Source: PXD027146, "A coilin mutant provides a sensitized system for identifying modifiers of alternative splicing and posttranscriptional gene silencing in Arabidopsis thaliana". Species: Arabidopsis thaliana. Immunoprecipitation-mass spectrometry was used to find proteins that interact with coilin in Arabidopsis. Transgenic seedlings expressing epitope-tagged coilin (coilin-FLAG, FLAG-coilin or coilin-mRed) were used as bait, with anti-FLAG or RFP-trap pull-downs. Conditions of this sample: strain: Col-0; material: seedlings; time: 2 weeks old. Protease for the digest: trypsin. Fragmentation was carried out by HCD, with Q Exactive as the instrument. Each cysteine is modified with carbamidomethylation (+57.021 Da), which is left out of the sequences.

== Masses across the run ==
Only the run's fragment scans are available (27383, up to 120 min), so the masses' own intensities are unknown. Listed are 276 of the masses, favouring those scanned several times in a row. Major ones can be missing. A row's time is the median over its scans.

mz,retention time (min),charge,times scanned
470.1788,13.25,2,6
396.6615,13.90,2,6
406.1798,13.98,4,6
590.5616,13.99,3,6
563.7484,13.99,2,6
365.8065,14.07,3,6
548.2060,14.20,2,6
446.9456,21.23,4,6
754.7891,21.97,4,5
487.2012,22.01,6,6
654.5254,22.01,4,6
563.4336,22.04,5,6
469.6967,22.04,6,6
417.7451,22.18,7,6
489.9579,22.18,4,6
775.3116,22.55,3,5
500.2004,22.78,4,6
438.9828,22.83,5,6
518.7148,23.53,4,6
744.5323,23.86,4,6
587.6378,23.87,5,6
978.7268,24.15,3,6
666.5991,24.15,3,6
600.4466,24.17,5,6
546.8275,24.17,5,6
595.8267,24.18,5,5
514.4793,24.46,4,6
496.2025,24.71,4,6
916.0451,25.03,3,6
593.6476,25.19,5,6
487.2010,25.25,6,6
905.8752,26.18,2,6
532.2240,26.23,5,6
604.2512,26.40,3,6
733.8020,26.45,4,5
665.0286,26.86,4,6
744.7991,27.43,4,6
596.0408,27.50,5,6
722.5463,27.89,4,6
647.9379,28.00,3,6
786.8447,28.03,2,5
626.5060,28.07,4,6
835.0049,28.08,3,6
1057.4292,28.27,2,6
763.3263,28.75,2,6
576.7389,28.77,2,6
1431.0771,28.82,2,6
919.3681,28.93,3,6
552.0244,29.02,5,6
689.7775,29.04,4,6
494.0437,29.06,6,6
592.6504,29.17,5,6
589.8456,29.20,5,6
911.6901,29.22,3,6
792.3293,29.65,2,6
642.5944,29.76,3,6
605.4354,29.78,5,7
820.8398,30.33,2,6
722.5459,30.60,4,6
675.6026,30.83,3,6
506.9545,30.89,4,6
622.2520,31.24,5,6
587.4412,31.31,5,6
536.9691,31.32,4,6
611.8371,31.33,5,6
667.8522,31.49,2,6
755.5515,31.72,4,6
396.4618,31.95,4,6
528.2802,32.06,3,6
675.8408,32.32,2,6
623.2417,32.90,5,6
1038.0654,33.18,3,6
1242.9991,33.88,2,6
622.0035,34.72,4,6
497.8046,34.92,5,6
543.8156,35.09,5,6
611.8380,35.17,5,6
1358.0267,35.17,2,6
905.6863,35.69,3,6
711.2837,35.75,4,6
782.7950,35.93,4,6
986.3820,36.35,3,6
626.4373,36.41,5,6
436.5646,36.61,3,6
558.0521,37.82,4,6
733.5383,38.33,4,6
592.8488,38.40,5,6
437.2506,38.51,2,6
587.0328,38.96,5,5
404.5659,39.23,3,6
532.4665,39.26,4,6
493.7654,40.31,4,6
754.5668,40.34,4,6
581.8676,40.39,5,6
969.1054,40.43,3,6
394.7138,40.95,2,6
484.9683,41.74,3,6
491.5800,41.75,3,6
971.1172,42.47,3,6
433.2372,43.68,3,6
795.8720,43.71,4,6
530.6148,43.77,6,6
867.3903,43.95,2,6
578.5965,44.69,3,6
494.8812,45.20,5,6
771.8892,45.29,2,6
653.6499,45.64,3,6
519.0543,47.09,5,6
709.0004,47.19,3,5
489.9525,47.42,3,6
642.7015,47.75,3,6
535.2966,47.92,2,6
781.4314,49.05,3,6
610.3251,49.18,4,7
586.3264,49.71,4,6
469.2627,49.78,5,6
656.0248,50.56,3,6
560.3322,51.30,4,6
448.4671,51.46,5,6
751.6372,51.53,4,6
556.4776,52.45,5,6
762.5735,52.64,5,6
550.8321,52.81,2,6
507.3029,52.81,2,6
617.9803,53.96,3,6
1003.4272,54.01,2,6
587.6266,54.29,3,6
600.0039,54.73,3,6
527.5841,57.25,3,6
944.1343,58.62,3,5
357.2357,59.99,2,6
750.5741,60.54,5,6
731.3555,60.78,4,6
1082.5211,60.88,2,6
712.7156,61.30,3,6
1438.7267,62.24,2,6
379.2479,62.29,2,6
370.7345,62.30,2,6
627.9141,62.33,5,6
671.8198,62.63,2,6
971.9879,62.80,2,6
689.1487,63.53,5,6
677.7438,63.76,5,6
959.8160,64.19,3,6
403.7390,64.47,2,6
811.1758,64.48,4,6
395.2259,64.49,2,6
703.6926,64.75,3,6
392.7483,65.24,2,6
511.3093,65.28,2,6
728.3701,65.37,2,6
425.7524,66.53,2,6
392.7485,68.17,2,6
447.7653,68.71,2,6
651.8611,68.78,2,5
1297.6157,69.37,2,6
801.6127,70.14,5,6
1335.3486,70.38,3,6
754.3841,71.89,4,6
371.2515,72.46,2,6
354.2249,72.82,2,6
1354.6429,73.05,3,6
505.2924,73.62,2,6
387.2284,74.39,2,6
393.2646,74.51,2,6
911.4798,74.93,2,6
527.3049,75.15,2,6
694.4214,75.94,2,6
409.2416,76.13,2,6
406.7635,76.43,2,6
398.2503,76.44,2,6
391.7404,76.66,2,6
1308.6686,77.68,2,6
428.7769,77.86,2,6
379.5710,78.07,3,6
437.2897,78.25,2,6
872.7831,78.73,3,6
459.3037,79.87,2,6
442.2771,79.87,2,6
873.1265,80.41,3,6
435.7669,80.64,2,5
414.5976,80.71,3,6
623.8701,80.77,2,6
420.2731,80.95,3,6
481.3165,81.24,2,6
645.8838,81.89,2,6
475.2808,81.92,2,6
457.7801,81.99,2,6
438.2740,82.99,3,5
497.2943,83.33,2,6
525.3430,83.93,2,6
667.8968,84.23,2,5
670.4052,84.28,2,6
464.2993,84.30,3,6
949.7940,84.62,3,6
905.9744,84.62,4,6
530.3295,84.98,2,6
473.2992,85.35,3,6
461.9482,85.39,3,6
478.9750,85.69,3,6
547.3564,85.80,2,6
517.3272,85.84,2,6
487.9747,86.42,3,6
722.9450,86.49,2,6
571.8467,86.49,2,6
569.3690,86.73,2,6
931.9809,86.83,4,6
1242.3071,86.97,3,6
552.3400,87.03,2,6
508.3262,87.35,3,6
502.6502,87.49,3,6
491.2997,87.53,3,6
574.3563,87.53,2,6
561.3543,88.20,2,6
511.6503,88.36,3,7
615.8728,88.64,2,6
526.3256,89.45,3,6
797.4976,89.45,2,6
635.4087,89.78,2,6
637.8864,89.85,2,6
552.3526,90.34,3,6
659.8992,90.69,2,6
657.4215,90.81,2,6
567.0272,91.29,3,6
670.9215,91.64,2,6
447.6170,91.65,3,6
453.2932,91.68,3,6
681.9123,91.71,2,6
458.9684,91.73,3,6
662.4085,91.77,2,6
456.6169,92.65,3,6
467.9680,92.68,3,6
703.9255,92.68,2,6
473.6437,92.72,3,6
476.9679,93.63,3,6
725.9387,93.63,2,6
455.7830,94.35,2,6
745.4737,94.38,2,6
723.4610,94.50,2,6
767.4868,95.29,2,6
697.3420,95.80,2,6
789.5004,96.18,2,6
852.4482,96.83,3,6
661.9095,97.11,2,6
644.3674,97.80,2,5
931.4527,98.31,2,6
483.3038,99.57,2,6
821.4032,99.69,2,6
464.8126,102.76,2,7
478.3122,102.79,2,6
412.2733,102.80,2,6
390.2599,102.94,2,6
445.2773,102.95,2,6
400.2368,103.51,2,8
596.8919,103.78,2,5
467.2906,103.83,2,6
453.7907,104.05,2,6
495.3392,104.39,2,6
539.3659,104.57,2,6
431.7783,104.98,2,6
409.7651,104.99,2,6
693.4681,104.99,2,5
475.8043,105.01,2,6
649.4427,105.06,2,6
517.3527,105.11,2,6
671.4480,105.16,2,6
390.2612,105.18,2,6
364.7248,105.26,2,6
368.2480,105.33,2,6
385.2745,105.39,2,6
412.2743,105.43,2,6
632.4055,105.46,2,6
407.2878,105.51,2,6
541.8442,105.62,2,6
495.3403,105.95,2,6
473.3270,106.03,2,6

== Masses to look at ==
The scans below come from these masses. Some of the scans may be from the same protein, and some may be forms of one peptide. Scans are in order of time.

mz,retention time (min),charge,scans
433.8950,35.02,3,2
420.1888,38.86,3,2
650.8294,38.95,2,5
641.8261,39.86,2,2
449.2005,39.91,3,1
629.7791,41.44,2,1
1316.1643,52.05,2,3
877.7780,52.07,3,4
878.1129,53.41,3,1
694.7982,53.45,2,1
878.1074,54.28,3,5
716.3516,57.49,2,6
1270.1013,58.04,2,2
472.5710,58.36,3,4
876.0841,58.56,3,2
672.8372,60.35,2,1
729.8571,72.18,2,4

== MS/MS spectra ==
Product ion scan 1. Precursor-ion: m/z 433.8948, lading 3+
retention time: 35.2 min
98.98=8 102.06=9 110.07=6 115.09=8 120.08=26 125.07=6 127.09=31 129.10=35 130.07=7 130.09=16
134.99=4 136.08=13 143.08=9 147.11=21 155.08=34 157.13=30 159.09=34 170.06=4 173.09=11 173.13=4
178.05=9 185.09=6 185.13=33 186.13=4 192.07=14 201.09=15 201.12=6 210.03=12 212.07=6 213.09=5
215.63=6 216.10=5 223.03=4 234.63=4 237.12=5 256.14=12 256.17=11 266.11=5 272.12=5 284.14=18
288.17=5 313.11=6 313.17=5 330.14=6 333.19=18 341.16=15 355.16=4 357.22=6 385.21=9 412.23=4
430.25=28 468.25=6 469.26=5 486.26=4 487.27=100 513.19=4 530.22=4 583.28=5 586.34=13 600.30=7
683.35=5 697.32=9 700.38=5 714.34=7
Interpreted peaks: 147.11 -> y1 +K, 333.19 -> y2 +W, 430.25 -> y3 +P, 215.63 -> y3^2, 487.27 -> y4 +G, 586.34 -> y5 +V, 700.38 -> y6 +N, 185.13 -> b2 +LA, 256.17 -> b3 +A, 385.21 -> b4 +E, 486.26 -> b5 +T, 600.30 -> b6 +N, 714.34 -> b7 +N, 129.10 -> y1-H2O, 130.09 -> y1-NH3, 412.23 -> y3-H2O, 469.26 -> y4-H2O, 683.35 -> y6-NH3, 468.25 -> b5-H2O, 583.28 -> b6-NH3, 697.32 -> b7-NH3, 157.13 -> a2, 357.22 -> a4, 115.09 -> int AA-CO, 127.09 -> int GP-CO, 143.08 -> int AA, 155.08 -> int GP, 173.09 -> int AE-CO, 201.09 -> int AE, 216.10 -> int TN, 256.14 -> int PW-CO, 272.12 -> int AAE, 284.14 -> int PW, 330.14 -> int TNN, 341.16 -> int GPW, 102.06 -> Imm-E, 159.09 -> Imm-W
Best match: LAAETNNVGPWK - confident

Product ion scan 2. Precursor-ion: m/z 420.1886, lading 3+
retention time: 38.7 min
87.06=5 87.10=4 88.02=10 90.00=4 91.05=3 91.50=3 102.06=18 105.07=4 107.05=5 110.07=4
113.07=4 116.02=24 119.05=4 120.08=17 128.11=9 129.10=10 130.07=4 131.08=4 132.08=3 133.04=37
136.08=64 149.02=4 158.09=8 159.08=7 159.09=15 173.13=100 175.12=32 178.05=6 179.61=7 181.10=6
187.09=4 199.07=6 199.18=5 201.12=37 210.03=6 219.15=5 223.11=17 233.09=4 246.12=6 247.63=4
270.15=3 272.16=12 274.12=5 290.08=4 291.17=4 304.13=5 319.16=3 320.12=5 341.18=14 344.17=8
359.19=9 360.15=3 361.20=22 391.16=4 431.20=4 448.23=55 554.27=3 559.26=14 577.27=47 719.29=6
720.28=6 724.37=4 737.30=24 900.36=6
Interpreted peaks: 175.12 -> y1 +R, 361.20 -> y2 +W, 448.23 -> y3 +S, 577.27 -> y4 +E, 737.30 -> y5 +C, 900.36 -> y6 +Y, 201.12 -> b2 +SI, 272.16 -> b3 +A, 359.19 -> b4 +S, 158.09 -> y1-NH3, 344.17 -> y2-NH3, 431.20 -> y3-NH3, 559.26 -> y4-H2O, 719.29 -> y5-H2O, 720.28 -> y5-NH3, 360.15 -> y5-H2O^2, 341.18 -> b4-H2O, 173.13 -> a2, 131.08 -> int AS-CO, 159.08 -> int AS, 246.12 -> int SW-CO, 274.12 -> int SW, 290.08 -> int CE, 102.06 -> Imm-E, 133.04 -> Imm-C(cam), 136.08 -> Imm-Y, 159.09 -> Imm-W
Best match: SIASYCESWR - confident

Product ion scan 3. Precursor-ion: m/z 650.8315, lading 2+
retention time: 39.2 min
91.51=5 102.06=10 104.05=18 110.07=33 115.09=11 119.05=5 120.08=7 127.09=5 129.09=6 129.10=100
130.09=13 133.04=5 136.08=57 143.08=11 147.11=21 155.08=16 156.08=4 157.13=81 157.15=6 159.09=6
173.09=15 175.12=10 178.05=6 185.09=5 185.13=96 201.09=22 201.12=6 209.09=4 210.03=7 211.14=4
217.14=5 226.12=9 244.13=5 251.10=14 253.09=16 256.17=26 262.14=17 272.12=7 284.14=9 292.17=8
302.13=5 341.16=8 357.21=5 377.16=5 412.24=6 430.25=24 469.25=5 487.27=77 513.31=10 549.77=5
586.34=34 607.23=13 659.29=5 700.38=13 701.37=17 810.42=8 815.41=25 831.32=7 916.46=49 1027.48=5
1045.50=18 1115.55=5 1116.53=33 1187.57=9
Relative to scan 1, the neutral mass is about 0.99 Da heavier. The peaks in common include scan 1's b2, b3, y1, y3, y4, y5 and y6.
Interpreted peaks: 147.11 -> y1 +K, 430.25 -> y3 +PW, 487.27 -> y4 +G, 586.34 -> y5 +V, 700.38 -> y6 +N, 815.41 -> y7 +N(+0.98), 916.46 -> y8 +T, 1045.50 -> y9 +E, 1116.53 -> y10 +A, 1187.57 -> y11 +A, 185.13 -> b2 +LA, 256.17 -> b3 +A, 129.10 -> y1-H2O, 130.09 -> y1-NH3, 412.24 -> y3-H2O, 469.25 -> y4-H2O, 1027.48 -> y9-H2O, 549.77 -> y10-H2O^2, 157.13 -> a2, 115.09 -> int AA-CO, 127.09 -> int GP-CO, 143.08 -> int AA, 155.08 -> int GP, 173.09 -> int AE-CO, 201.09 -> int AE, 272.12 -> int AAE, 284.14 -> int PW, 302.13 -> int AET, 341.16 -> int GPW, 102.06 -> Imm-E, 159.09 -> Imm-W
Best match: LAAETN(+0.98)NVGPWK - possible; alternatively LAAETNN(+0.98)VGPWK - possible
The doubt is over which residue is modified.

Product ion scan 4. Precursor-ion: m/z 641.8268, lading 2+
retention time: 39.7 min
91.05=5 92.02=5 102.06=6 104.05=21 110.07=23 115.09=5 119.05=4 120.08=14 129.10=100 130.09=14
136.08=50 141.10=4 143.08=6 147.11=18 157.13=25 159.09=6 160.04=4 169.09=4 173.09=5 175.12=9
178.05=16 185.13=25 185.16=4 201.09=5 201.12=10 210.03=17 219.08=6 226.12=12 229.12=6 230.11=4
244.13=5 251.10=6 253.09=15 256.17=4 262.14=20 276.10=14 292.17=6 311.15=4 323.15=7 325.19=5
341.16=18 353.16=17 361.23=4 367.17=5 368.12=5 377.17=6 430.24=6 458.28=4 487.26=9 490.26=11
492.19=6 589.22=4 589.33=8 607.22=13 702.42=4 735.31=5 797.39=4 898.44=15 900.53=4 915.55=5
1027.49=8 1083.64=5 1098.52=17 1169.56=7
Interpreted peaks: 147.11 -> y1 +K, 430.24 -> y3 +PW, 797.39 -> y7, 898.44 -> y8 +T, 1027.49 -> y9 +E, 1098.52 -> y10 +A, 1169.56 -> y11 +A, 185.13 -> b2 +LA, 256.17 -> b3 +A, 129.10 -> y1-H2O, 130.09 -> y1-NH3, 157.13 -> a2, 102.06 -> Imm-E, 159.09 -> Imm-W
Best match: LAAETN(-17.03)NVGPWK - unlikely; alternatively LAAETNN(-17.03)VGPWK - unlikely
The doubt is over which residue is modified.

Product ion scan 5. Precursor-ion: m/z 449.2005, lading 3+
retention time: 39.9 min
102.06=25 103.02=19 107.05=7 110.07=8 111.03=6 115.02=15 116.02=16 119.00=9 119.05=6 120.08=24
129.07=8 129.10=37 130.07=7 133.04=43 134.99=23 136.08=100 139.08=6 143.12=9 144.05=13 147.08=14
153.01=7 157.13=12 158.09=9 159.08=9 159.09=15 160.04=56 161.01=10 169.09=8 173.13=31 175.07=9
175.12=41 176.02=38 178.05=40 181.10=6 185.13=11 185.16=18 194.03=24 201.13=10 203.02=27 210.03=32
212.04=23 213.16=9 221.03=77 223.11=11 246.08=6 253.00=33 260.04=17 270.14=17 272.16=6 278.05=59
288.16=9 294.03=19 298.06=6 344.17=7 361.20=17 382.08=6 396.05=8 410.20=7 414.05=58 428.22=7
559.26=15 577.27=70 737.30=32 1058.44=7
Relative to scan 2, this peptide measures about 87.04 Da heavier. Recurring here: that scan's y1, y2, y4 and y5. Moved by the same mass: that scan's b2 to 288.16 (b3 here).
Interpreted peaks: 175.12 -> y1 +R, 361.20 -> y2 +W, 577.27 -> y4 +ES, 737.30 -> y5 +C, 1058.44 -> y8 +ASY, 175.07 -> b2 +SS, 288.16 -> b3 +I, 158.09 -> y1-NH3, 344.17 -> y2-NH3, 559.26 -> y4-H2O, 270.14 -> b3-H2O, 428.22 -> b5-H2O, 147.08 -> a2, 272.16 -> int SIA, 102.06 -> Imm-E, 133.04 -> Imm-C(cam), 136.08 -> Imm-Y, 159.09 -> Imm-W
Best match: SSIASYCESWR - confident

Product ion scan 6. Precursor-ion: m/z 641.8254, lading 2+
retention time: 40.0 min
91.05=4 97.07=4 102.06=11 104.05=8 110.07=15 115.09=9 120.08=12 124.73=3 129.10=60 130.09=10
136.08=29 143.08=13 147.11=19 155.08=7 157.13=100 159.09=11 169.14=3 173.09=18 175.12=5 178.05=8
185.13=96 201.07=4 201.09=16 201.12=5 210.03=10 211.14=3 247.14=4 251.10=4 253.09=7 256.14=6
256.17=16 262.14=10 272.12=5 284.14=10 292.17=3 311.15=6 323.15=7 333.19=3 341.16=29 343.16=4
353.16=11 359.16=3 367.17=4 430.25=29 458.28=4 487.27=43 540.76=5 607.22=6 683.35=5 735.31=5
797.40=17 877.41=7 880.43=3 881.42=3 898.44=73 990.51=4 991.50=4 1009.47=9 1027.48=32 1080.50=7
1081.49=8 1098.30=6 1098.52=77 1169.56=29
Against scan 1, this peptide measures about 17.03 Da lighter. Shared peaks include scan 1's b2, b3, y1, y2, y3 and y4. Moved by the same mass: that scan's y6 to 683.35.
Interpreted peaks: 147.11 -> y1 +K, 333.19 -> y2 +W, 430.25 -> y3 +P, 487.27 -> y4 +G, 683.35 -> y6 +N(-17.03)V, 797.40 -> y7 +N, 898.44 -> y8 +T, 1027.48 -> y9 +E, 1098.52 -> y10 +A, 1169.56 -> y11 +A, 185.13 -> b2 +LA, 256.17 -> b3 +A, 129.10 -> y1-H2O, 130.09 -> y1-NH3, 880.43 -> y8-H2O, 881.42 -> y8-NH3, 1009.47 -> y9-H2O, 1081.49 -> y10-NH3, 540.76 -> y10-H2O^2, 157.13 -> a2, 115.09 -> int AA-CO, 143.08 -> int AA, 155.08 -> int GP, 173.09 -> int AE-CO, 201.09 -> int AE, 256.14 -> int PW-CO, 272.12 -> int AAE, 284.14 -> int PW, 341.16 -> int GPW, 102.06 -> Imm-E, 159.09 -> Imm-W
Best match: LAAETNN(-17.03)VGPWK - possible; alternatively LAAETN(-17.03)NVGPWK - unlikely
The doubt is over which residue is modified.

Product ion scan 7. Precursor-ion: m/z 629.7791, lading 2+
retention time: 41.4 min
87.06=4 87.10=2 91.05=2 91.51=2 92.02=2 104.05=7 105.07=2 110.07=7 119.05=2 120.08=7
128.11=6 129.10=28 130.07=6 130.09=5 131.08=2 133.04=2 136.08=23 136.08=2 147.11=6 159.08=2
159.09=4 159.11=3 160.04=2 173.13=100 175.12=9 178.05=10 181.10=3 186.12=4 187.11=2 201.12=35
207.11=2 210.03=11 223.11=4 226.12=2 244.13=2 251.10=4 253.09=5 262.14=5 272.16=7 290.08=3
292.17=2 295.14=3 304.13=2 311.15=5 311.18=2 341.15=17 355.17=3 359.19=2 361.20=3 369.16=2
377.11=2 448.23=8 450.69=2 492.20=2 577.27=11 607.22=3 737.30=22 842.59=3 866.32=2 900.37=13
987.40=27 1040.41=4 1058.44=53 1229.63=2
The same neutral mass as scan 2, in a different charge state, but 3 min later. The peaks in common include that scan's b3, b4, y1, y2, y3, y4, y5 and y6.
Interpreted peaks: 175.12 -> y1 +R, 361.20 -> y2 +W, 448.23 -> y3 +S, 577.27 -> y4 +E, 737.30 -> y5 +C, 369.16 -> y5^2, 900.37 -> y6 +Y, 450.69 -> y6^2, 987.40 -> y7 +S, 1058.44 -> y8 +A, 201.12 -> b2 +SI, 272.16 -> b3 +A, 359.19 -> b4 +S, 1040.41 -> y8-H2O, 173.13 -> a2, 131.08 -> int AS-CO, 159.08 -> int AS, 223.11 -> int SY-CO, 251.10 -> int SY, 290.08 -> int CE, 377.11 -> int CES, 133.04 -> Imm-C(cam), 136.08 -> Imm-Y, 159.09 -> Imm-W
Best match: SIASYCESWR - confident

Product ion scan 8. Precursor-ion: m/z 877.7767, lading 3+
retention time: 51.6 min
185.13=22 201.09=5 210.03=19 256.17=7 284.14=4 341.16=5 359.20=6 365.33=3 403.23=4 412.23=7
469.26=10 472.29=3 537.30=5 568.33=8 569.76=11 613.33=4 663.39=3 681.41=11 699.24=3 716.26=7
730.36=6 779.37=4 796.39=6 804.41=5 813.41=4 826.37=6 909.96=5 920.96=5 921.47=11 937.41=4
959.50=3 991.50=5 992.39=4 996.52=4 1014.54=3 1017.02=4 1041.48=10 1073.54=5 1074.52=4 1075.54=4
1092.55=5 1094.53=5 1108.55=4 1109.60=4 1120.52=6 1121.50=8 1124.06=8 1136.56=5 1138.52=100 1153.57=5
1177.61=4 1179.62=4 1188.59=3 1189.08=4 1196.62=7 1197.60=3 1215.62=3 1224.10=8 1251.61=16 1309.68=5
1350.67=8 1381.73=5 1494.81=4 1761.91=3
Against scan 1, the neutral mass is about 1331.65 Da heavier. Shared peaks include that scan's b2 and b3. Moved by the same mass: scan 1's y3 to 1761.91 (y14 here).
Interpreted peaks: 537.30 -> y4, 826.37 -> y6 +CE, 1041.48 -> y8 +SQ, 1138.52 -> y9 +P, 569.76 -> y9^2, 1251.61 -> y10 +I, 1350.67 -> y11 +V, 1761.91 -> y14 +PWK, 909.96 -> y15^2 +G, 959.50 -> y16^2 +V, 1073.54 -> y18^2 +NN, 1124.06 -> y19^2 +T, 1188.59 -> y20^2 +E, 1224.10 -> y21^2 +A, 185.13 -> b2 +LA, 256.17 -> b3 +A, 813.41 -> b8, 1153.57 -> b11 +GPW, 937.41 -> y7-NH3, 1120.52 -> y9-H2O, 1121.50 -> y9-NH3, 796.39 -> b8-NH3, 201.09 -> int AE, 284.14 -> int PW, 341.16 -> int GPW, 412.23 -> int PWK, 469.26 -> int GPWK, 716.26 -> int PSQCEN
Best match: LAAETNNVGPWKVIPSQCENYIK - confident

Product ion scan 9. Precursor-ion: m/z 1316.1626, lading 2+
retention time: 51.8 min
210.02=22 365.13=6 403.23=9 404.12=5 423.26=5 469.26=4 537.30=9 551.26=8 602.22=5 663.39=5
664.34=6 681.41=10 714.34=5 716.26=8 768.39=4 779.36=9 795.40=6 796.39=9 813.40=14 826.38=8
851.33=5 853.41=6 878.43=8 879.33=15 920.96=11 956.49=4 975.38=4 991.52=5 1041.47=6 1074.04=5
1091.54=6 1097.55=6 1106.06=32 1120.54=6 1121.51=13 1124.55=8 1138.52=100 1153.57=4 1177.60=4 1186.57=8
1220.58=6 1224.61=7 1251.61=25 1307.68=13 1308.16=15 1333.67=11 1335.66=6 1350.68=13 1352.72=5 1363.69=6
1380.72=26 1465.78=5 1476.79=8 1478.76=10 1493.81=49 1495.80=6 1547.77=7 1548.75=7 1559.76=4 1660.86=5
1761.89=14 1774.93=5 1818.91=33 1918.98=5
The same neutral mass as scan 8, in a different charge state and at about the same time. Shared peaks include that scan's b11, y4, y6, y8, y9, y10, y11 and y14.
Interpreted peaks: 423.26 -> y3 +YIK, 537.30 -> y4 +N, 826.38 -> y6 +CE, 1041.47 -> y8 +SQ, 1138.52 -> y9 +P, 1251.61 -> y10 +I, 1350.68 -> y11 +V, 1478.76 -> y12 +K, 1761.89 -> y14 +PW, 1818.91 -> y15 +G, 714.34 -> b7, 813.40 -> b8 +V, 1153.57 -> b11 +GPW, 1380.72 -> b13 +KV, 1493.81 -> b14 +I, 1186.57 -> b21^2, 1121.51 -> y9-NH3, 1333.67 -> y11-NH3, 795.40 -> b8-H2O, 796.39 -> b8-NH3, 853.41 -> b9-NH3, 1363.69 -> b13-NH3, 1476.79 -> b14-NH3, 1660.86 -> b16-NH3, 1307.68 -> precursor-NH3^2, 404.12 -> int CEN, 469.26 -> int GPWK, 602.22 -> int PSQCE, 716.26 -> int PSQCEN
Best match: LAAETNNVGPWKVIPSQCENYIK - confident

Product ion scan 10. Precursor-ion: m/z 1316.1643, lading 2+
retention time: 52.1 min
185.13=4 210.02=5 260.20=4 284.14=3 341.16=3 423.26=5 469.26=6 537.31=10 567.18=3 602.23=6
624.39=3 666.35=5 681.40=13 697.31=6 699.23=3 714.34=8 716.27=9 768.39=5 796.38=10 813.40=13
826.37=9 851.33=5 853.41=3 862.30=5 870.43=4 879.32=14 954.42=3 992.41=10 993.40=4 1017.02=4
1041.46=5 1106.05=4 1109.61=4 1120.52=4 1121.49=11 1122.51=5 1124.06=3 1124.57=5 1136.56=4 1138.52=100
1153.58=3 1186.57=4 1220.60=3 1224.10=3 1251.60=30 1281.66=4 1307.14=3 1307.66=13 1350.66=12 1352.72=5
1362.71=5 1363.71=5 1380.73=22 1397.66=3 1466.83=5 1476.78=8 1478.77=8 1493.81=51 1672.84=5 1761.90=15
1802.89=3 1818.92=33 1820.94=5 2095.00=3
Same precursor as scan 9 and at about the same time. Recurring here: that scan's y6, y8, y9, y10, y11, y12, y14 and y15.
Interpreted peaks: 260.20 -> y2 +IK, 423.26 -> y3 +Y, 537.31 -> y4 +N, 666.35 -> y5 +E, 826.37 -> y6 +C, 1041.46 -> y8 +SQ, 1138.52 -> y9 +P, 1251.60 -> y10 +I, 1350.66 -> y11 +V, 1478.77 -> y12 +K, 1761.90 -> y14 +PW, 1818.92 -> y15 +G, 1124.06 -> y19^2, 1224.10 -> y21^2 +AE, 185.13 -> b2 +LA, 714.34 -> b7, 813.40 -> b8 +V, 870.43 -> b9 +G, 1153.58 -> b11 +PW, 1281.66 -> b12 +K, 1380.73 -> b13 +V, 1493.81 -> b14 +I, 2095.00 -> b19, 1186.57 -> b21^2 +NY, 1120.52 -> y9-H2O, 1121.49 -> y9-NH3, 697.31 -> b7-NH3, 796.38 -> b8-NH3, 853.41 -> b9-NH3, 1362.71 -> b13-H2O, 1363.71 -> b13-NH3, 1476.78 -> b14-NH3, 1307.14 -> precursor-H2O^2, 1307.66 -> precursor-NH3^2, 284.14 -> int PW, 341.16 -> int GPW, 469.26 -> int GPWK, 567.18 -> int CENY, 602.23 -> int PSQCE, 624.39 -> int PWKVI, 716.27 -> int PSQCEN, 1124.57 -> y19^2 M+1
Best match: LAAETNNVGPWKVIPSQCENYIK - confident

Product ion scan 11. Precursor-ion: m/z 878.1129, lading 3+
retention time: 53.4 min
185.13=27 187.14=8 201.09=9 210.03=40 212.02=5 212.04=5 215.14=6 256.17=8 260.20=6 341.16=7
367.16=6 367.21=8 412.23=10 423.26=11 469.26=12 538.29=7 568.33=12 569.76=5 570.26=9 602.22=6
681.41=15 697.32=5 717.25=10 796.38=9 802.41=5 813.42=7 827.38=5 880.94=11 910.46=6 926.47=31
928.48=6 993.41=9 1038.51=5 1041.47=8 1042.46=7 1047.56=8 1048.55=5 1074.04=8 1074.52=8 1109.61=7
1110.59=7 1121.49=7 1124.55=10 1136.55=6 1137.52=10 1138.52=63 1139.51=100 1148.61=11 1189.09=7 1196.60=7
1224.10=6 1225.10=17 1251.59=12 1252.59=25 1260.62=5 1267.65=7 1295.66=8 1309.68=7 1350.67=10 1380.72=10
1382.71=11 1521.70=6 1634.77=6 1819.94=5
Against scan 10, the neutral mass is about 1.00 Da heavier. Shared peaks include that scan's b2, b8, b13, y2 and y3. Shifted by that mass: scan 10's y6 to 827.38, y8 to 1042.46, y9 to 1139.51, y10 to 1252.59, y15 to 1819.94.
Interpreted peaks: 260.20 -> y2 +IK, 423.26 -> y3 +Y, 538.29 -> y4 +N(+0.98), 827.38 -> y6 +CE, 1042.46 -> y8 +SQ, 1139.51 -> y9 +P, 570.26 -> y9^2, 1252.59 -> y10 +I, 1819.94 -> y15, 910.46 -> y15^2, 1074.04 -> y18^2 +NNV, 1124.55 -> y19^2 +T, 1189.09 -> y20^2 +E, 185.13 -> b2 +LA, 256.17 -> b3 +A, 813.42 -> b8, 1380.72 -> b13, 1121.49 -> y9-H2O, 1251.59 -> y22-NH3^2, 367.21 -> b4-H2O, 697.32 -> b7-NH3, 796.38 -> b8-NH3, 1136.55 -> b11-NH3, 341.16 -> int GPW, 412.23 -> int PWK, 469.26 -> int GPWK, 717.25 -> int PSQCEN(+0.98)
Best match: LAAETNNVGPWKVIPSQCEN(+0.98)YIK - confident

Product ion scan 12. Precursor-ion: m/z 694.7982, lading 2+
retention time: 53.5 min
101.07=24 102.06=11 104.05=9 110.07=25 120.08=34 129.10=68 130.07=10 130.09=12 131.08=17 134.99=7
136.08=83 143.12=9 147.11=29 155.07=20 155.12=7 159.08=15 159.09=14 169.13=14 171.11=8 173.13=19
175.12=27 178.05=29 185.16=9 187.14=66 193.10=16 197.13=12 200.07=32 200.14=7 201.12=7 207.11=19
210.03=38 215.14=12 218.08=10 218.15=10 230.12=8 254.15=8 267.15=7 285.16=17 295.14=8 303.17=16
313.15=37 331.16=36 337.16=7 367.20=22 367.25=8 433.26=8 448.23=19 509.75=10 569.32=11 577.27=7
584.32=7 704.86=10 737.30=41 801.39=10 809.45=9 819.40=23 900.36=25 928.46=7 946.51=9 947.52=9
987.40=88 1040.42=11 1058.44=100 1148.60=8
Relative to scan 5, the neutral mass is about 43.00 Da heavier. Shared peaks include scan 5's y1, y4, y5 and y8. Shifted by that mass: scan 5's b2 to 218.08, b3 to 331.16.
Interpreted peaks: 175.12 -> y1 +R, 448.23 -> y3 +SW, 577.27 -> y4 +E, 737.30 -> y5 +C, 987.40 -> y7 +SY, 1058.44 -> y8 +A, 218.08 -> b2 +(+43.01)-SS, 331.16 -> b3 +I, 1040.42 -> y8-H2O, 200.07 -> b2-H2O, 313.15 -> b3-H2O, 303.17 -> a3, 131.08 -> int AS-CO, 159.08 -> int AS, 173.13 -> int SI-CO, 201.12 -> int SI, 102.06 -> Imm-E, 136.08 -> Imm-Y, 159.09 -> Imm-W
Best match: (+43.01)-SSIASYCESWR - probable

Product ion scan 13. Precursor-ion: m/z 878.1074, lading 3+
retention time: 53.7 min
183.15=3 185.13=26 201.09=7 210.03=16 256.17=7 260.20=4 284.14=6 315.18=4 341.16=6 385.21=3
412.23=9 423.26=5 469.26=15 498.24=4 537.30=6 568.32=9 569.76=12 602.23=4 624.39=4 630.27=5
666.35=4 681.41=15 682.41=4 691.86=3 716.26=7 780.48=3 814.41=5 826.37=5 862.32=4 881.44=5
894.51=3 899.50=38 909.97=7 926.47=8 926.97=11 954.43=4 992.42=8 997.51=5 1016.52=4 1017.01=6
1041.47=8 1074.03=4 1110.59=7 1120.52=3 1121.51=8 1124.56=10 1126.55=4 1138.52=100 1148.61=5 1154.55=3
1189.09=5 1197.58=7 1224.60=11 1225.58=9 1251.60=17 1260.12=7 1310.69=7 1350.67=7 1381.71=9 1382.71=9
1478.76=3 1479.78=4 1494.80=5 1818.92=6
The same precursor as scan 11 and at about the same time. A modification may sit on another residue here, which would move the fragments between the two sites. The peaks in common include scan 11's b2, b3, y2, y3, y18^2, y19^2 and y20^2.
Interpreted peaks: 260.20 -> y2 +IK, 423.26 -> y3 +Y, 537.30 -> y4 +N, 666.35 -> y5 +E, 826.37 -> y6 +C, 1041.47 -> y8 +SQ, 1138.52 -> y9 +P, 569.76 -> y9^2, 1251.60 -> y10 +I, 1350.67 -> y11 +V, 1478.76 -> y12 +K, 1818.92 -> y15 +GPW, 909.97 -> y15^2, 1016.52 -> y17^2 +NV, 1074.03 -> y18^2 +N(+0.98), 1124.56 -> y19^2 +T, 1189.09 -> y20^2 +E, 1224.60 -> y21^2 +A, 1260.12 -> y22^2 +A, 185.13 -> b2 +LA, 256.17 -> b3 +A, 385.21 -> b4 +E, 1154.55 -> b11, 1381.71 -> b13 +KV, 1494.80 -> b14 +I, 1120.52 -> y9-H2O, 1126.55 -> a11, 201.09 -> int AE, 284.14 -> int PW, 315.18 -> int WK, 341.16 -> int GPW, 412.23 -> int PWK, 469.26 -> int GPWK, 602.23 -> int PSQCE, 624.39 -> int PWKVI, 1017.01 -> y17^2 M+1, 1382.71 -> b13 M+1
Best match: LAAETN(+0.98)NVGPWKVIPSQCENYIK - possible; alternatively LAAETNN(+0.98)VGPWKVIPSQCENYIK - possible
The doubt is over which residue is modified.

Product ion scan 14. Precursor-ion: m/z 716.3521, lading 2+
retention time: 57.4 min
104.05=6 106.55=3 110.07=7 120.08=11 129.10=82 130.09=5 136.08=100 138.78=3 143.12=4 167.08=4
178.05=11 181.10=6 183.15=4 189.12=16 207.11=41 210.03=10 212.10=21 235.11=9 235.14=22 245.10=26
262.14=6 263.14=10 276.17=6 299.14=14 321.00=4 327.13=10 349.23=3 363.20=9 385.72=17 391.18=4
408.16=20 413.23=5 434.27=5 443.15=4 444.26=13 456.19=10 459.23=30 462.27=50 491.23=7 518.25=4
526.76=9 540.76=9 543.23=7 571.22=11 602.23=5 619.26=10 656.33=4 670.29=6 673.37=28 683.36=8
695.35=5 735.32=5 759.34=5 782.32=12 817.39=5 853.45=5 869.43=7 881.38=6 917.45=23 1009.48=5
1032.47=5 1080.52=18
Interpreted peaks: 189.12 -> y2 +VA, 759.34 -> y6, 235.11 -> b2 +SF, 363.20 -> b3 +K, 462.27 -> b4 +V, 673.37 -> b6 +PN, 385.72 -> b7^2 +P, 917.45 -> b8 +M(+15.99), 459.23 -> b8^2, 1080.52 -> b9 +Y, 540.76 -> b9^2, 444.26 -> b4-H2O, 207.11 -> a2, 434.27 -> a4, 212.10 -> int PN, 235.14 -> int YV-CO, 245.10 -> int PM(+15.99), 263.14 -> int YV, 276.17 -> int FK, 299.14 -> int YY-CO, 327.13 -> int YY, 408.16 -> int PM(+15.99)Y, 456.19 -> int PNPM(+15.99), 619.26 -> int PNPM(+15.99)Y, 670.29 -> int PM(+15.99)YYV, 782.32 -> int PNPM(+15.99)YY, 104.05 -> Imm-M, 120.08 -> Imm-F, 136.08 -> Imm-Y
Best match: SFKVPNPM(+15.99)YYVA - confident

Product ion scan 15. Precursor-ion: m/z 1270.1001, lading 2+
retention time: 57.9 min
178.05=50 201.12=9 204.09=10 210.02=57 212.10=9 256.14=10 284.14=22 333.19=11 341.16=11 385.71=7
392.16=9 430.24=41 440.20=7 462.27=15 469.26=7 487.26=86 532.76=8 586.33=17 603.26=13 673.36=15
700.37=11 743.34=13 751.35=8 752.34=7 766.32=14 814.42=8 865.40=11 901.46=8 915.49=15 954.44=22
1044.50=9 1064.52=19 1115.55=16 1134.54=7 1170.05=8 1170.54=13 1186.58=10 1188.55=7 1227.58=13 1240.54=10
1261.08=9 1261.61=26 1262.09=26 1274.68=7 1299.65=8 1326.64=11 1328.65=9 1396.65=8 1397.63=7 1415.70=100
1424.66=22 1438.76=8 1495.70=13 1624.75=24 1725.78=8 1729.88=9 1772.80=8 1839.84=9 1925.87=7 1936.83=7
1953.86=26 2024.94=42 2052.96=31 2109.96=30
Compared with scan 1, this peptide measures about 1239.52 Da heavier. The peaks in common include scan 1's y2, y3, y4, y5 and y6. Moved by the same mass: that scan's b2 to 1424.66 (b12 here), b3 to 1495.70 (b13 here), b4 to 1624.75 (b14 here), b5 to 1725.78 (b15 here), b6 to 1839.84 (b16 here).
Interpreted peaks: 333.19 -> y2 +WK, 430.24 -> y3 +P, 487.26 -> y4 +G, 586.33 -> y5 +V, 700.37 -> y6 +N, 814.42 -> y7 +N, 1044.50 -> y9 +ET, 1115.55 -> y10 +A, 1186.58 -> y11 +A, 1299.65 -> y12 +L, 1134.54 -> y19^2, 1170.05 -> y20^2 +A, 201.12 -> b2 +SI, 1240.54 -> b10, 1424.66 -> b12 +LA, 1495.70 -> b13 +A, 1624.75 -> b14 +E, 1725.78 -> b15 +T, 1839.84 -> b16 +N, 1953.86 -> b17 +N, 2052.96 -> b18 +V, 2109.96 -> b19 +G, 469.26 -> y4-H2O, 1438.76 -> y13-NH3, 1936.83 -> b17-NH3, 1188.55 -> b21-NH3^2, 1925.87 -> a17, 2024.94 -> a18, 1261.08 -> precursor-H2O^2, 256.14 -> int PW-CO, 284.14 -> int PW, 341.16 -> int GPW, 1170.54 -> y20^2 M+1
Best match: SIASYCESWRLAAETNNVGPWK - confident

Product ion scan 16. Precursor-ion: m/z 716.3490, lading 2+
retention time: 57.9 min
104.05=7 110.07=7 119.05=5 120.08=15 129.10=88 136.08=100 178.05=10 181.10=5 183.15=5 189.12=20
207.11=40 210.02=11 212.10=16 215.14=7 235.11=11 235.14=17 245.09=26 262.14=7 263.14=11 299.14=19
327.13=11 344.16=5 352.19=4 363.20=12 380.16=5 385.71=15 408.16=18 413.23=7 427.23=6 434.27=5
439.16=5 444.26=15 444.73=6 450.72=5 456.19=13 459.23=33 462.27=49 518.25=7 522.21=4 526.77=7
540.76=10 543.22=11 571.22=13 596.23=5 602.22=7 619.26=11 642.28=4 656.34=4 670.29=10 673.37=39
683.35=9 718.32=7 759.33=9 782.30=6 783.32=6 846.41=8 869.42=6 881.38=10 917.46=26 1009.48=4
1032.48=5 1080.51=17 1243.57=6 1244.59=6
The same precursor as scan 14. Shared peaks include scan 14's b6, b7^2, b8, b8^2, b9, b9^2, y2 and y6.
Interpreted peaks: 189.12 -> y2 +VA, 352.19 -> y3 +Y, 759.33 -> y6 +PM(+15.99)Y, 235.11 -> b2 +SF, 363.20 -> b3 +K, 462.27 -> b4 +V, 673.37 -> b6 +PN, 385.71 -> b7^2 +P, 917.46 -> b8 +M(+15.99), 459.23 -> b8^2, 1080.51 -> b9 +Y, 540.76 -> b9^2, 1243.57 -> b10 +Y, 444.26 -> b4-H2O, 656.34 -> b6-NH3, 450.72 -> b8-NH3^2, 207.11 -> a2, 434.27 -> a4, 212.10 -> int PN, 235.14 -> int YV-CO, 245.09 -> int PM(+15.99), 263.14 -> int YV, 299.14 -> int YY-CO, 327.13 -> int YY, 408.16 -> int PM(+15.99)Y, 456.19 -> int PNPM(+15.99), 619.26 -> int PNPM(+15.99)Y, 670.29 -> int PM(+15.99)YYV, 104.05 -> Imm-M, 120.08 -> Imm-F, 136.08 -> Imm-Y
Best match: SFKVPNPM(+15.99)YYVA - confident

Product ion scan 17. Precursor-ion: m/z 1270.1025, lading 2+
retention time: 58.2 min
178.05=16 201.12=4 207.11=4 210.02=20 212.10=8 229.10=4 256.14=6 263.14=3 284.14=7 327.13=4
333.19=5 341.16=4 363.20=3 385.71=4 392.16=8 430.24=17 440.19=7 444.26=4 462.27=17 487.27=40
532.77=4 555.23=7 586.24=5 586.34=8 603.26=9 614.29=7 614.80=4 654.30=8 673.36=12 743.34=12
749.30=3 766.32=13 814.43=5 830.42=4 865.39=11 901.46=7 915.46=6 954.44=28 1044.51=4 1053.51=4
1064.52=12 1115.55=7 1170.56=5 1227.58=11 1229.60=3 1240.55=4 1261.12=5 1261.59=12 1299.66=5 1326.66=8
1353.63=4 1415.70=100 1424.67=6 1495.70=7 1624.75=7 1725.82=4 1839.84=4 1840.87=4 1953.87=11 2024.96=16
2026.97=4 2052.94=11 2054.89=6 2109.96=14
The same precursor as scan 15 and at about the same time. Recurring here: that scan's y2, y3, y4, y5, y7, y9, y10 and y12.
Interpreted peaks: 333.19 -> y2 +WK, 430.24 -> y3 +P, 487.27 -> y4 +G, 586.34 -> y5 +V, 814.43 -> y7 +NN, 915.46 -> y8 +T, 1044.51 -> y9 +E, 1115.55 -> y10 +A, 1299.66 -> y12 +LA, 201.12 -> b2 +SI, 1240.55 -> b10, 1353.63 -> b11 +L, 1424.67 -> b12 +A, 1495.70 -> b13 +A, 1624.75 -> b14 +E, 1725.82 -> b15 +T, 1839.84 -> b16 +N, 1953.87 -> b17 +N, 2052.94 -> b18 +V, 2109.96 -> b19 +G, 1840.87 -> y16-NH3, 2024.96 -> a18, 1261.12 -> precursor-H2O^2, 1261.59 -> precursor-NH3^2, 341.16 -> int GPW
Best match: SIASYCESWRLAAETNNVGPWK - confident

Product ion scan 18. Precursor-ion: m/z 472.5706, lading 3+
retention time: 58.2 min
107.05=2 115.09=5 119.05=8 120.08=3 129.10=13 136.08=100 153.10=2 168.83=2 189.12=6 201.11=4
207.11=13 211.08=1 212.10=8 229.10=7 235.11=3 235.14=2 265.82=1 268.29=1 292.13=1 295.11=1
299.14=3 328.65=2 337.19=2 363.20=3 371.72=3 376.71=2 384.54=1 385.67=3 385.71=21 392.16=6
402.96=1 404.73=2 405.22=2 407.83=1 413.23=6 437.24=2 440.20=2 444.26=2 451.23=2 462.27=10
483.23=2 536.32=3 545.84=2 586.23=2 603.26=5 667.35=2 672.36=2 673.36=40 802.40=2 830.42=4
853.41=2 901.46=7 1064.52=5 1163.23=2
Compared with scan 16, the neutral mass is about 15.99 Da lighter. Shared peaks include scan 16's b2, b3, b4, b6, b7^2 and y2. Shifted by that mass, divided by the ion's charge: scan 16's b8 to 901.46, b8^2 to 451.23, b9 to 1064.52.
Interpreted peaks: 189.12 -> y2 +VA, 235.11 -> b2 +SF, 363.20 -> b3 +K, 462.27 -> b4 +V, 673.36 -> b6 +PN, 337.19 -> b6^2, 385.71 -> b7^2 +P, 901.46 -> b8 +M, 451.23 -> b8^2, 1064.52 -> b9 +Y, 444.26 -> b4-H2O, 376.71 -> b7-H2O^2, 207.11 -> a2, 201.11 -> int PM-CO, 212.10 -> int PN, 229.10 -> int PM, 295.11 -> int MY, 392.16 -> int PMY, 440.20 -> int PNPM, 603.26 -> int PNPMY, 120.08 -> Imm-F, 136.08 -> Imm-Y
Best match: SFKVPNPMYYVA - confident

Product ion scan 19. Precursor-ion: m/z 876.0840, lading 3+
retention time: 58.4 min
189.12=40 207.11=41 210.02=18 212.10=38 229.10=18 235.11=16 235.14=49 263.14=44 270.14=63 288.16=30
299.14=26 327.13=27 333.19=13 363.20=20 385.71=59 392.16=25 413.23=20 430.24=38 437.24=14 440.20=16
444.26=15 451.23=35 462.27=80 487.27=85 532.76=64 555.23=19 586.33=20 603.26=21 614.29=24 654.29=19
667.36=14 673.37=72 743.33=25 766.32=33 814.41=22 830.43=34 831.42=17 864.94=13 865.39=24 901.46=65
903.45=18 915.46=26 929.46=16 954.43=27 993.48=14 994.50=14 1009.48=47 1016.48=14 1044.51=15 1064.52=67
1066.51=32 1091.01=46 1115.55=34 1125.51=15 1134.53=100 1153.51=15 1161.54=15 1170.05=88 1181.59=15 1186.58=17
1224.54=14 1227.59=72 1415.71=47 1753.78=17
Compared with scan 17, the neutral mass is about 87.04 Da heavier. Recurring here: that scan's y2, y3, y4, y5, y7, y8, y9 and y10. Moved by the same mass: scan 17's b2 to 288.16 (b3 here).
Interpreted peaks: 333.19 -> y2 +WK, 430.24 -> y3 +P, 487.27 -> y4 +G, 586.33 -> y5 +V, 814.41 -> y7 +NN, 915.46 -> y8 +T, 1044.51 -> y9 +E, 1115.55 -> y10 +A, 1186.58 -> y11 +A, 864.94 -> y15^2, 929.46 -> y16^2 +E, 1009.48 -> y17^2 +C, 1091.01 -> y18^2 +Y, 1134.53 -> y19^2 +S, 1170.05 -> y20^2 +A, 288.16 -> b3 +SSI, 207.11 -> y3-NH3^2, 1125.51 -> y19-H2O^2, 1161.54 -> y20-NH3^2, 270.14 -> b3-H2O
Best match: SSIASYCESWRLAAETNNVGPWK - confident

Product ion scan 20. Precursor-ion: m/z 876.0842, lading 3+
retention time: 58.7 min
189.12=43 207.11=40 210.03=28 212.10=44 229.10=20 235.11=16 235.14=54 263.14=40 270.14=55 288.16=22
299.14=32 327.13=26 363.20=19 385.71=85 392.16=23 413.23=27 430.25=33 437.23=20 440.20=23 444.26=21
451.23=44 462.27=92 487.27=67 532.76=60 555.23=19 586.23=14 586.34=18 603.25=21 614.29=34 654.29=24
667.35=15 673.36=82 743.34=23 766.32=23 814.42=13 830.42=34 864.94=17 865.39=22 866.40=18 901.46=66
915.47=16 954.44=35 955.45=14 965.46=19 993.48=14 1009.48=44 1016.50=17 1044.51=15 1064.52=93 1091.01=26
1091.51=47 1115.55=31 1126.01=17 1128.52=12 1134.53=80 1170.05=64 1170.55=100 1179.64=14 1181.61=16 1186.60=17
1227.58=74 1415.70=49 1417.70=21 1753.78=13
The same precursor as scan 19 and at about the same time. The peaks in common include scan 19's y9, y10, y11, y15^2, y17^2, y18^2, y19^2 and y20^2.
Interpreted peaks: 430.25 -> y3 +PWK, 487.27 -> y4 +G, 586.34 -> y5 +V, 814.42 -> y7 +NN, 915.47 -> y8 +T, 1044.51 -> y9 +E, 1115.55 -> y10 +A, 1186.60 -> y11 +A, 864.94 -> y15^2, 1009.48 -> y17^2 +CE, 1091.01 -> y18^2 +Y, 1134.53 -> y19^2 +S, 1170.05 -> y20^2 +A, 288.16 -> b3 +SSI, 207.11 -> y3-NH3^2, 1126.01 -> y19-NH3^2, 270.14 -> b3-H2O, 1091.51 -> y18^2 M+1, 1170.55 -> y20^2 M+1
Best match: SSIASYCESWRLAAETNNVGPWK - confident

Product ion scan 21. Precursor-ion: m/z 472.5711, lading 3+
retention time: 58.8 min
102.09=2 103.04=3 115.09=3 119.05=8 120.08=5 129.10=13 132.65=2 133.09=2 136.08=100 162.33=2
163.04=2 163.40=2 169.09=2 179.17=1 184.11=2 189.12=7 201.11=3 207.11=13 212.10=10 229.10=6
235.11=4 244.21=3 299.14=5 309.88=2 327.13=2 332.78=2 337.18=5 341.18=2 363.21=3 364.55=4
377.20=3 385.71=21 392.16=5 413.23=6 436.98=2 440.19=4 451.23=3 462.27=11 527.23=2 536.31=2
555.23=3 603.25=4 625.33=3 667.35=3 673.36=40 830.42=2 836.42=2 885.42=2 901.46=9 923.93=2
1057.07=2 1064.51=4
The same precursor as scan 18. Shared peaks include that scan's b4, b6, b6^2, b7^2, b8, b8^2, b9 and y2.
Interpreted peaks: 189.12 -> y2 +VA, 235.11 -> b2 +SF, 363.21 -> b3 +K, 462.27 -> b4 +V, 673.36 -> b6 +PN, 337.18 -> b6^2, 385.71 -> b7^2 +P, 901.46 -> b8 +M, 451.23 -> b8^2, 1064.51 -> b9 +Y, 377.20 -> b7-NH3^2, 207.11 -> a2, 184.11 -> int PN-CO, 212.10 -> int PN, 229.10 -> int PM, 299.14 -> int YY-CO, 327.13 -> int YY, 392.16 -> int PMY, 440.19 -> int PNPM, 555.23 -> int PMYY, 603.25 -> int PNPMY, 120.08 -> Imm-F, 136.08 -> Imm-Y
Best match: SFKVPNPMYYVA - confident

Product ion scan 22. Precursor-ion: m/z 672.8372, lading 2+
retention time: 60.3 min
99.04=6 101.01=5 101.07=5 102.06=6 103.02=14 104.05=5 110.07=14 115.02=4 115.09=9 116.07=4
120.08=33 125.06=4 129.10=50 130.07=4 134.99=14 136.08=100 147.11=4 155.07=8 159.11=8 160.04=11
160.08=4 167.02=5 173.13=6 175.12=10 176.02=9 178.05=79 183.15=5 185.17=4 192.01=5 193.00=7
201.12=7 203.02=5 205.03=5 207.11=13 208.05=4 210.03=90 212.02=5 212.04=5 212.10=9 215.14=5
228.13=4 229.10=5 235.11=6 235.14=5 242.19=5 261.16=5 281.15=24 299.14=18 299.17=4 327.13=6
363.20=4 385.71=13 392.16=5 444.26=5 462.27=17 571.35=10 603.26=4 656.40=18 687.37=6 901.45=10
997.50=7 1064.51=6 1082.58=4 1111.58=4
Relative to scan 18, this peptide measures about 71.03 Da lighter. Recurring here: that scan's b2, b3, b4, b7^2, b8 and b9.
Interpreted peaks: 281.15 -> y2 +YV, 235.11 -> b2 +SF, 363.20 -> b3 +K, 462.27 -> b4 +V, 385.71 -> b7^2 +PNP, 901.45 -> b8 +M, 1064.51 -> b9 +Y, 444.26 -> b4-H2O, 207.11 -> a2, 392.16 -> int PMY, 603.26 -> int PNPMY, 104.05 -> Imm-M, 120.08 -> Imm-F, 136.08 -> Imm-Y
Best match: SFKVPNPMYYV - likely

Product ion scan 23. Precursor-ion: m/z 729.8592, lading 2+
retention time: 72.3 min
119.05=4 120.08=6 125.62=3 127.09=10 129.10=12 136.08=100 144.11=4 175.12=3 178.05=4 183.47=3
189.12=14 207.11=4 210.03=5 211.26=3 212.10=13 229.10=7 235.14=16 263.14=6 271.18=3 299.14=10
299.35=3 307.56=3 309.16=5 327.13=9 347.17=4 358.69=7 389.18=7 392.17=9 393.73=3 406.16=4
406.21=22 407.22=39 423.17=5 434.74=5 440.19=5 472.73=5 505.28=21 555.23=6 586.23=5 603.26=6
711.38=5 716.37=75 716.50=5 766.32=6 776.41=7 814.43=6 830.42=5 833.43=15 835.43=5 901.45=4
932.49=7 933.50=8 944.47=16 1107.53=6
Compared with scan 21, this peptide measures about 43.01 Da heavier. Shared peaks include scan 21's y2. Moved by the same mass, divided by the ion's charge: that scan's b3 to 406.21, b4 to 505.28, b6 to 716.37, b6^2 to 358.69, b7^2 to 407.22.
Interpreted peaks: 189.12 -> y2 +VA, 406.21 -> b3 +(+43.01)-SFK, 505.28 -> b4 +V, 716.37 -> b6 +PN, 358.69 -> b6^2, 407.22 -> b7^2 +P, 944.47 -> b8 +M, 472.73 -> b8^2, 1107.53 -> b9 +Y, 389.18 -> b3-NH3, 212.10 -> int PN, 229.10 -> int PM, 235.14 -> int YV-CO, 263.14 -> int YV, 299.14 -> int YY-CO, 309.16 -> int PNP, 327.13 -> int YY, 392.17 -> int PMY, 440.19 -> int PNPM, 555.23 -> int PMYY, 603.26 -> int PNPMY, 766.32 -> int PNPMYY, 120.08 -> Imm-F, 136.08 -> Imm-Y
Best match: (+43.01)-SFKVPNPMYYVA - probable

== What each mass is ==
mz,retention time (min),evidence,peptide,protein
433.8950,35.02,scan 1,LAAETNNVGPWK,hypothetical protein (A0A7G2F1H0)
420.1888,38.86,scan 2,SIASYCESWR,hypothetical protein (A0A7G2F1H0)
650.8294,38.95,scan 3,LAAETN(+0.98)NVGPWK (site uncertain),hypothetical protein (A0A7G2F1H0)
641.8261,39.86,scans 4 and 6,LAAETNN(-17.03)VGPWK (uncertain),"hypothetical protein (A0A7G2F1H0), if the peptide is right"
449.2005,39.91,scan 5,SSIASYCESWR,hypothetical protein (A0A7G2F1H0)
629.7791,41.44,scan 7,SIASYCESWR,hypothetical protein (A0A7G2F1H0)
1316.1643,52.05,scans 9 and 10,LAAETNNVGPWKVIPSQCENYIK,hypothetical protein (A0A7G2F1H0)
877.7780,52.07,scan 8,LAAETNNVGPWKVIPSQCENYIK,hypothetical protein (A0A7G2F1H0)
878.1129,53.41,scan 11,LAAETNNVGPWKVIPSQCEN(+0.98)YIK,hypothetical protein (A0A7G2F1H0)
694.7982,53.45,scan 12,(+43.01)-SSIASYCESWR,hypothetical protein (A0A7G2F1H0)
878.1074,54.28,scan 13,LAAETN(+0.98)NVGPWKVIPSQCENYIK (site uncertain),hypothetical protein (A0A7G2F1H0)
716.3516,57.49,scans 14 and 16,SFKVPNPM(+15.99)YYVA,a variant or close relative of hypothetical protein (A0A7G2F1H0)
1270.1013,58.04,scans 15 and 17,SIASYCESWRLAAETNNVGPWK,hypothetical protein (A0A7G2F1H0)
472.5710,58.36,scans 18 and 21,SFKVPNPMYYVA,a variant or close relative of hypothetical protein (A0A7G2F1H0)
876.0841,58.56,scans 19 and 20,SSIASYCESWRLAAETNNVGPWK,hypothetical protein (A0A7G2F1H0)
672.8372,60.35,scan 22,SFKVPNPMYYV (uncertain),"a variant or close relative of hypothetical protein (A0A7G2F1H0), if the peptide is right"
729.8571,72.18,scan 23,(+43.01)-SFKVPNPMYYVA,a variant or close relative of hypothetical protein (A0A7G2F1H0)

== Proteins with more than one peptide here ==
- Scans 1, 2, 3, 5, 7, 8, 9, 10, 11, 12, 13, 14, 15, 16, 17, 18, 19, 20, 21 and 23: 7 peptides of hypothetical protein (AT9943_LOCUS17021, A0A7G2F1H0) or of its close relatives. Scans 4, 6 and 22 may belong here too.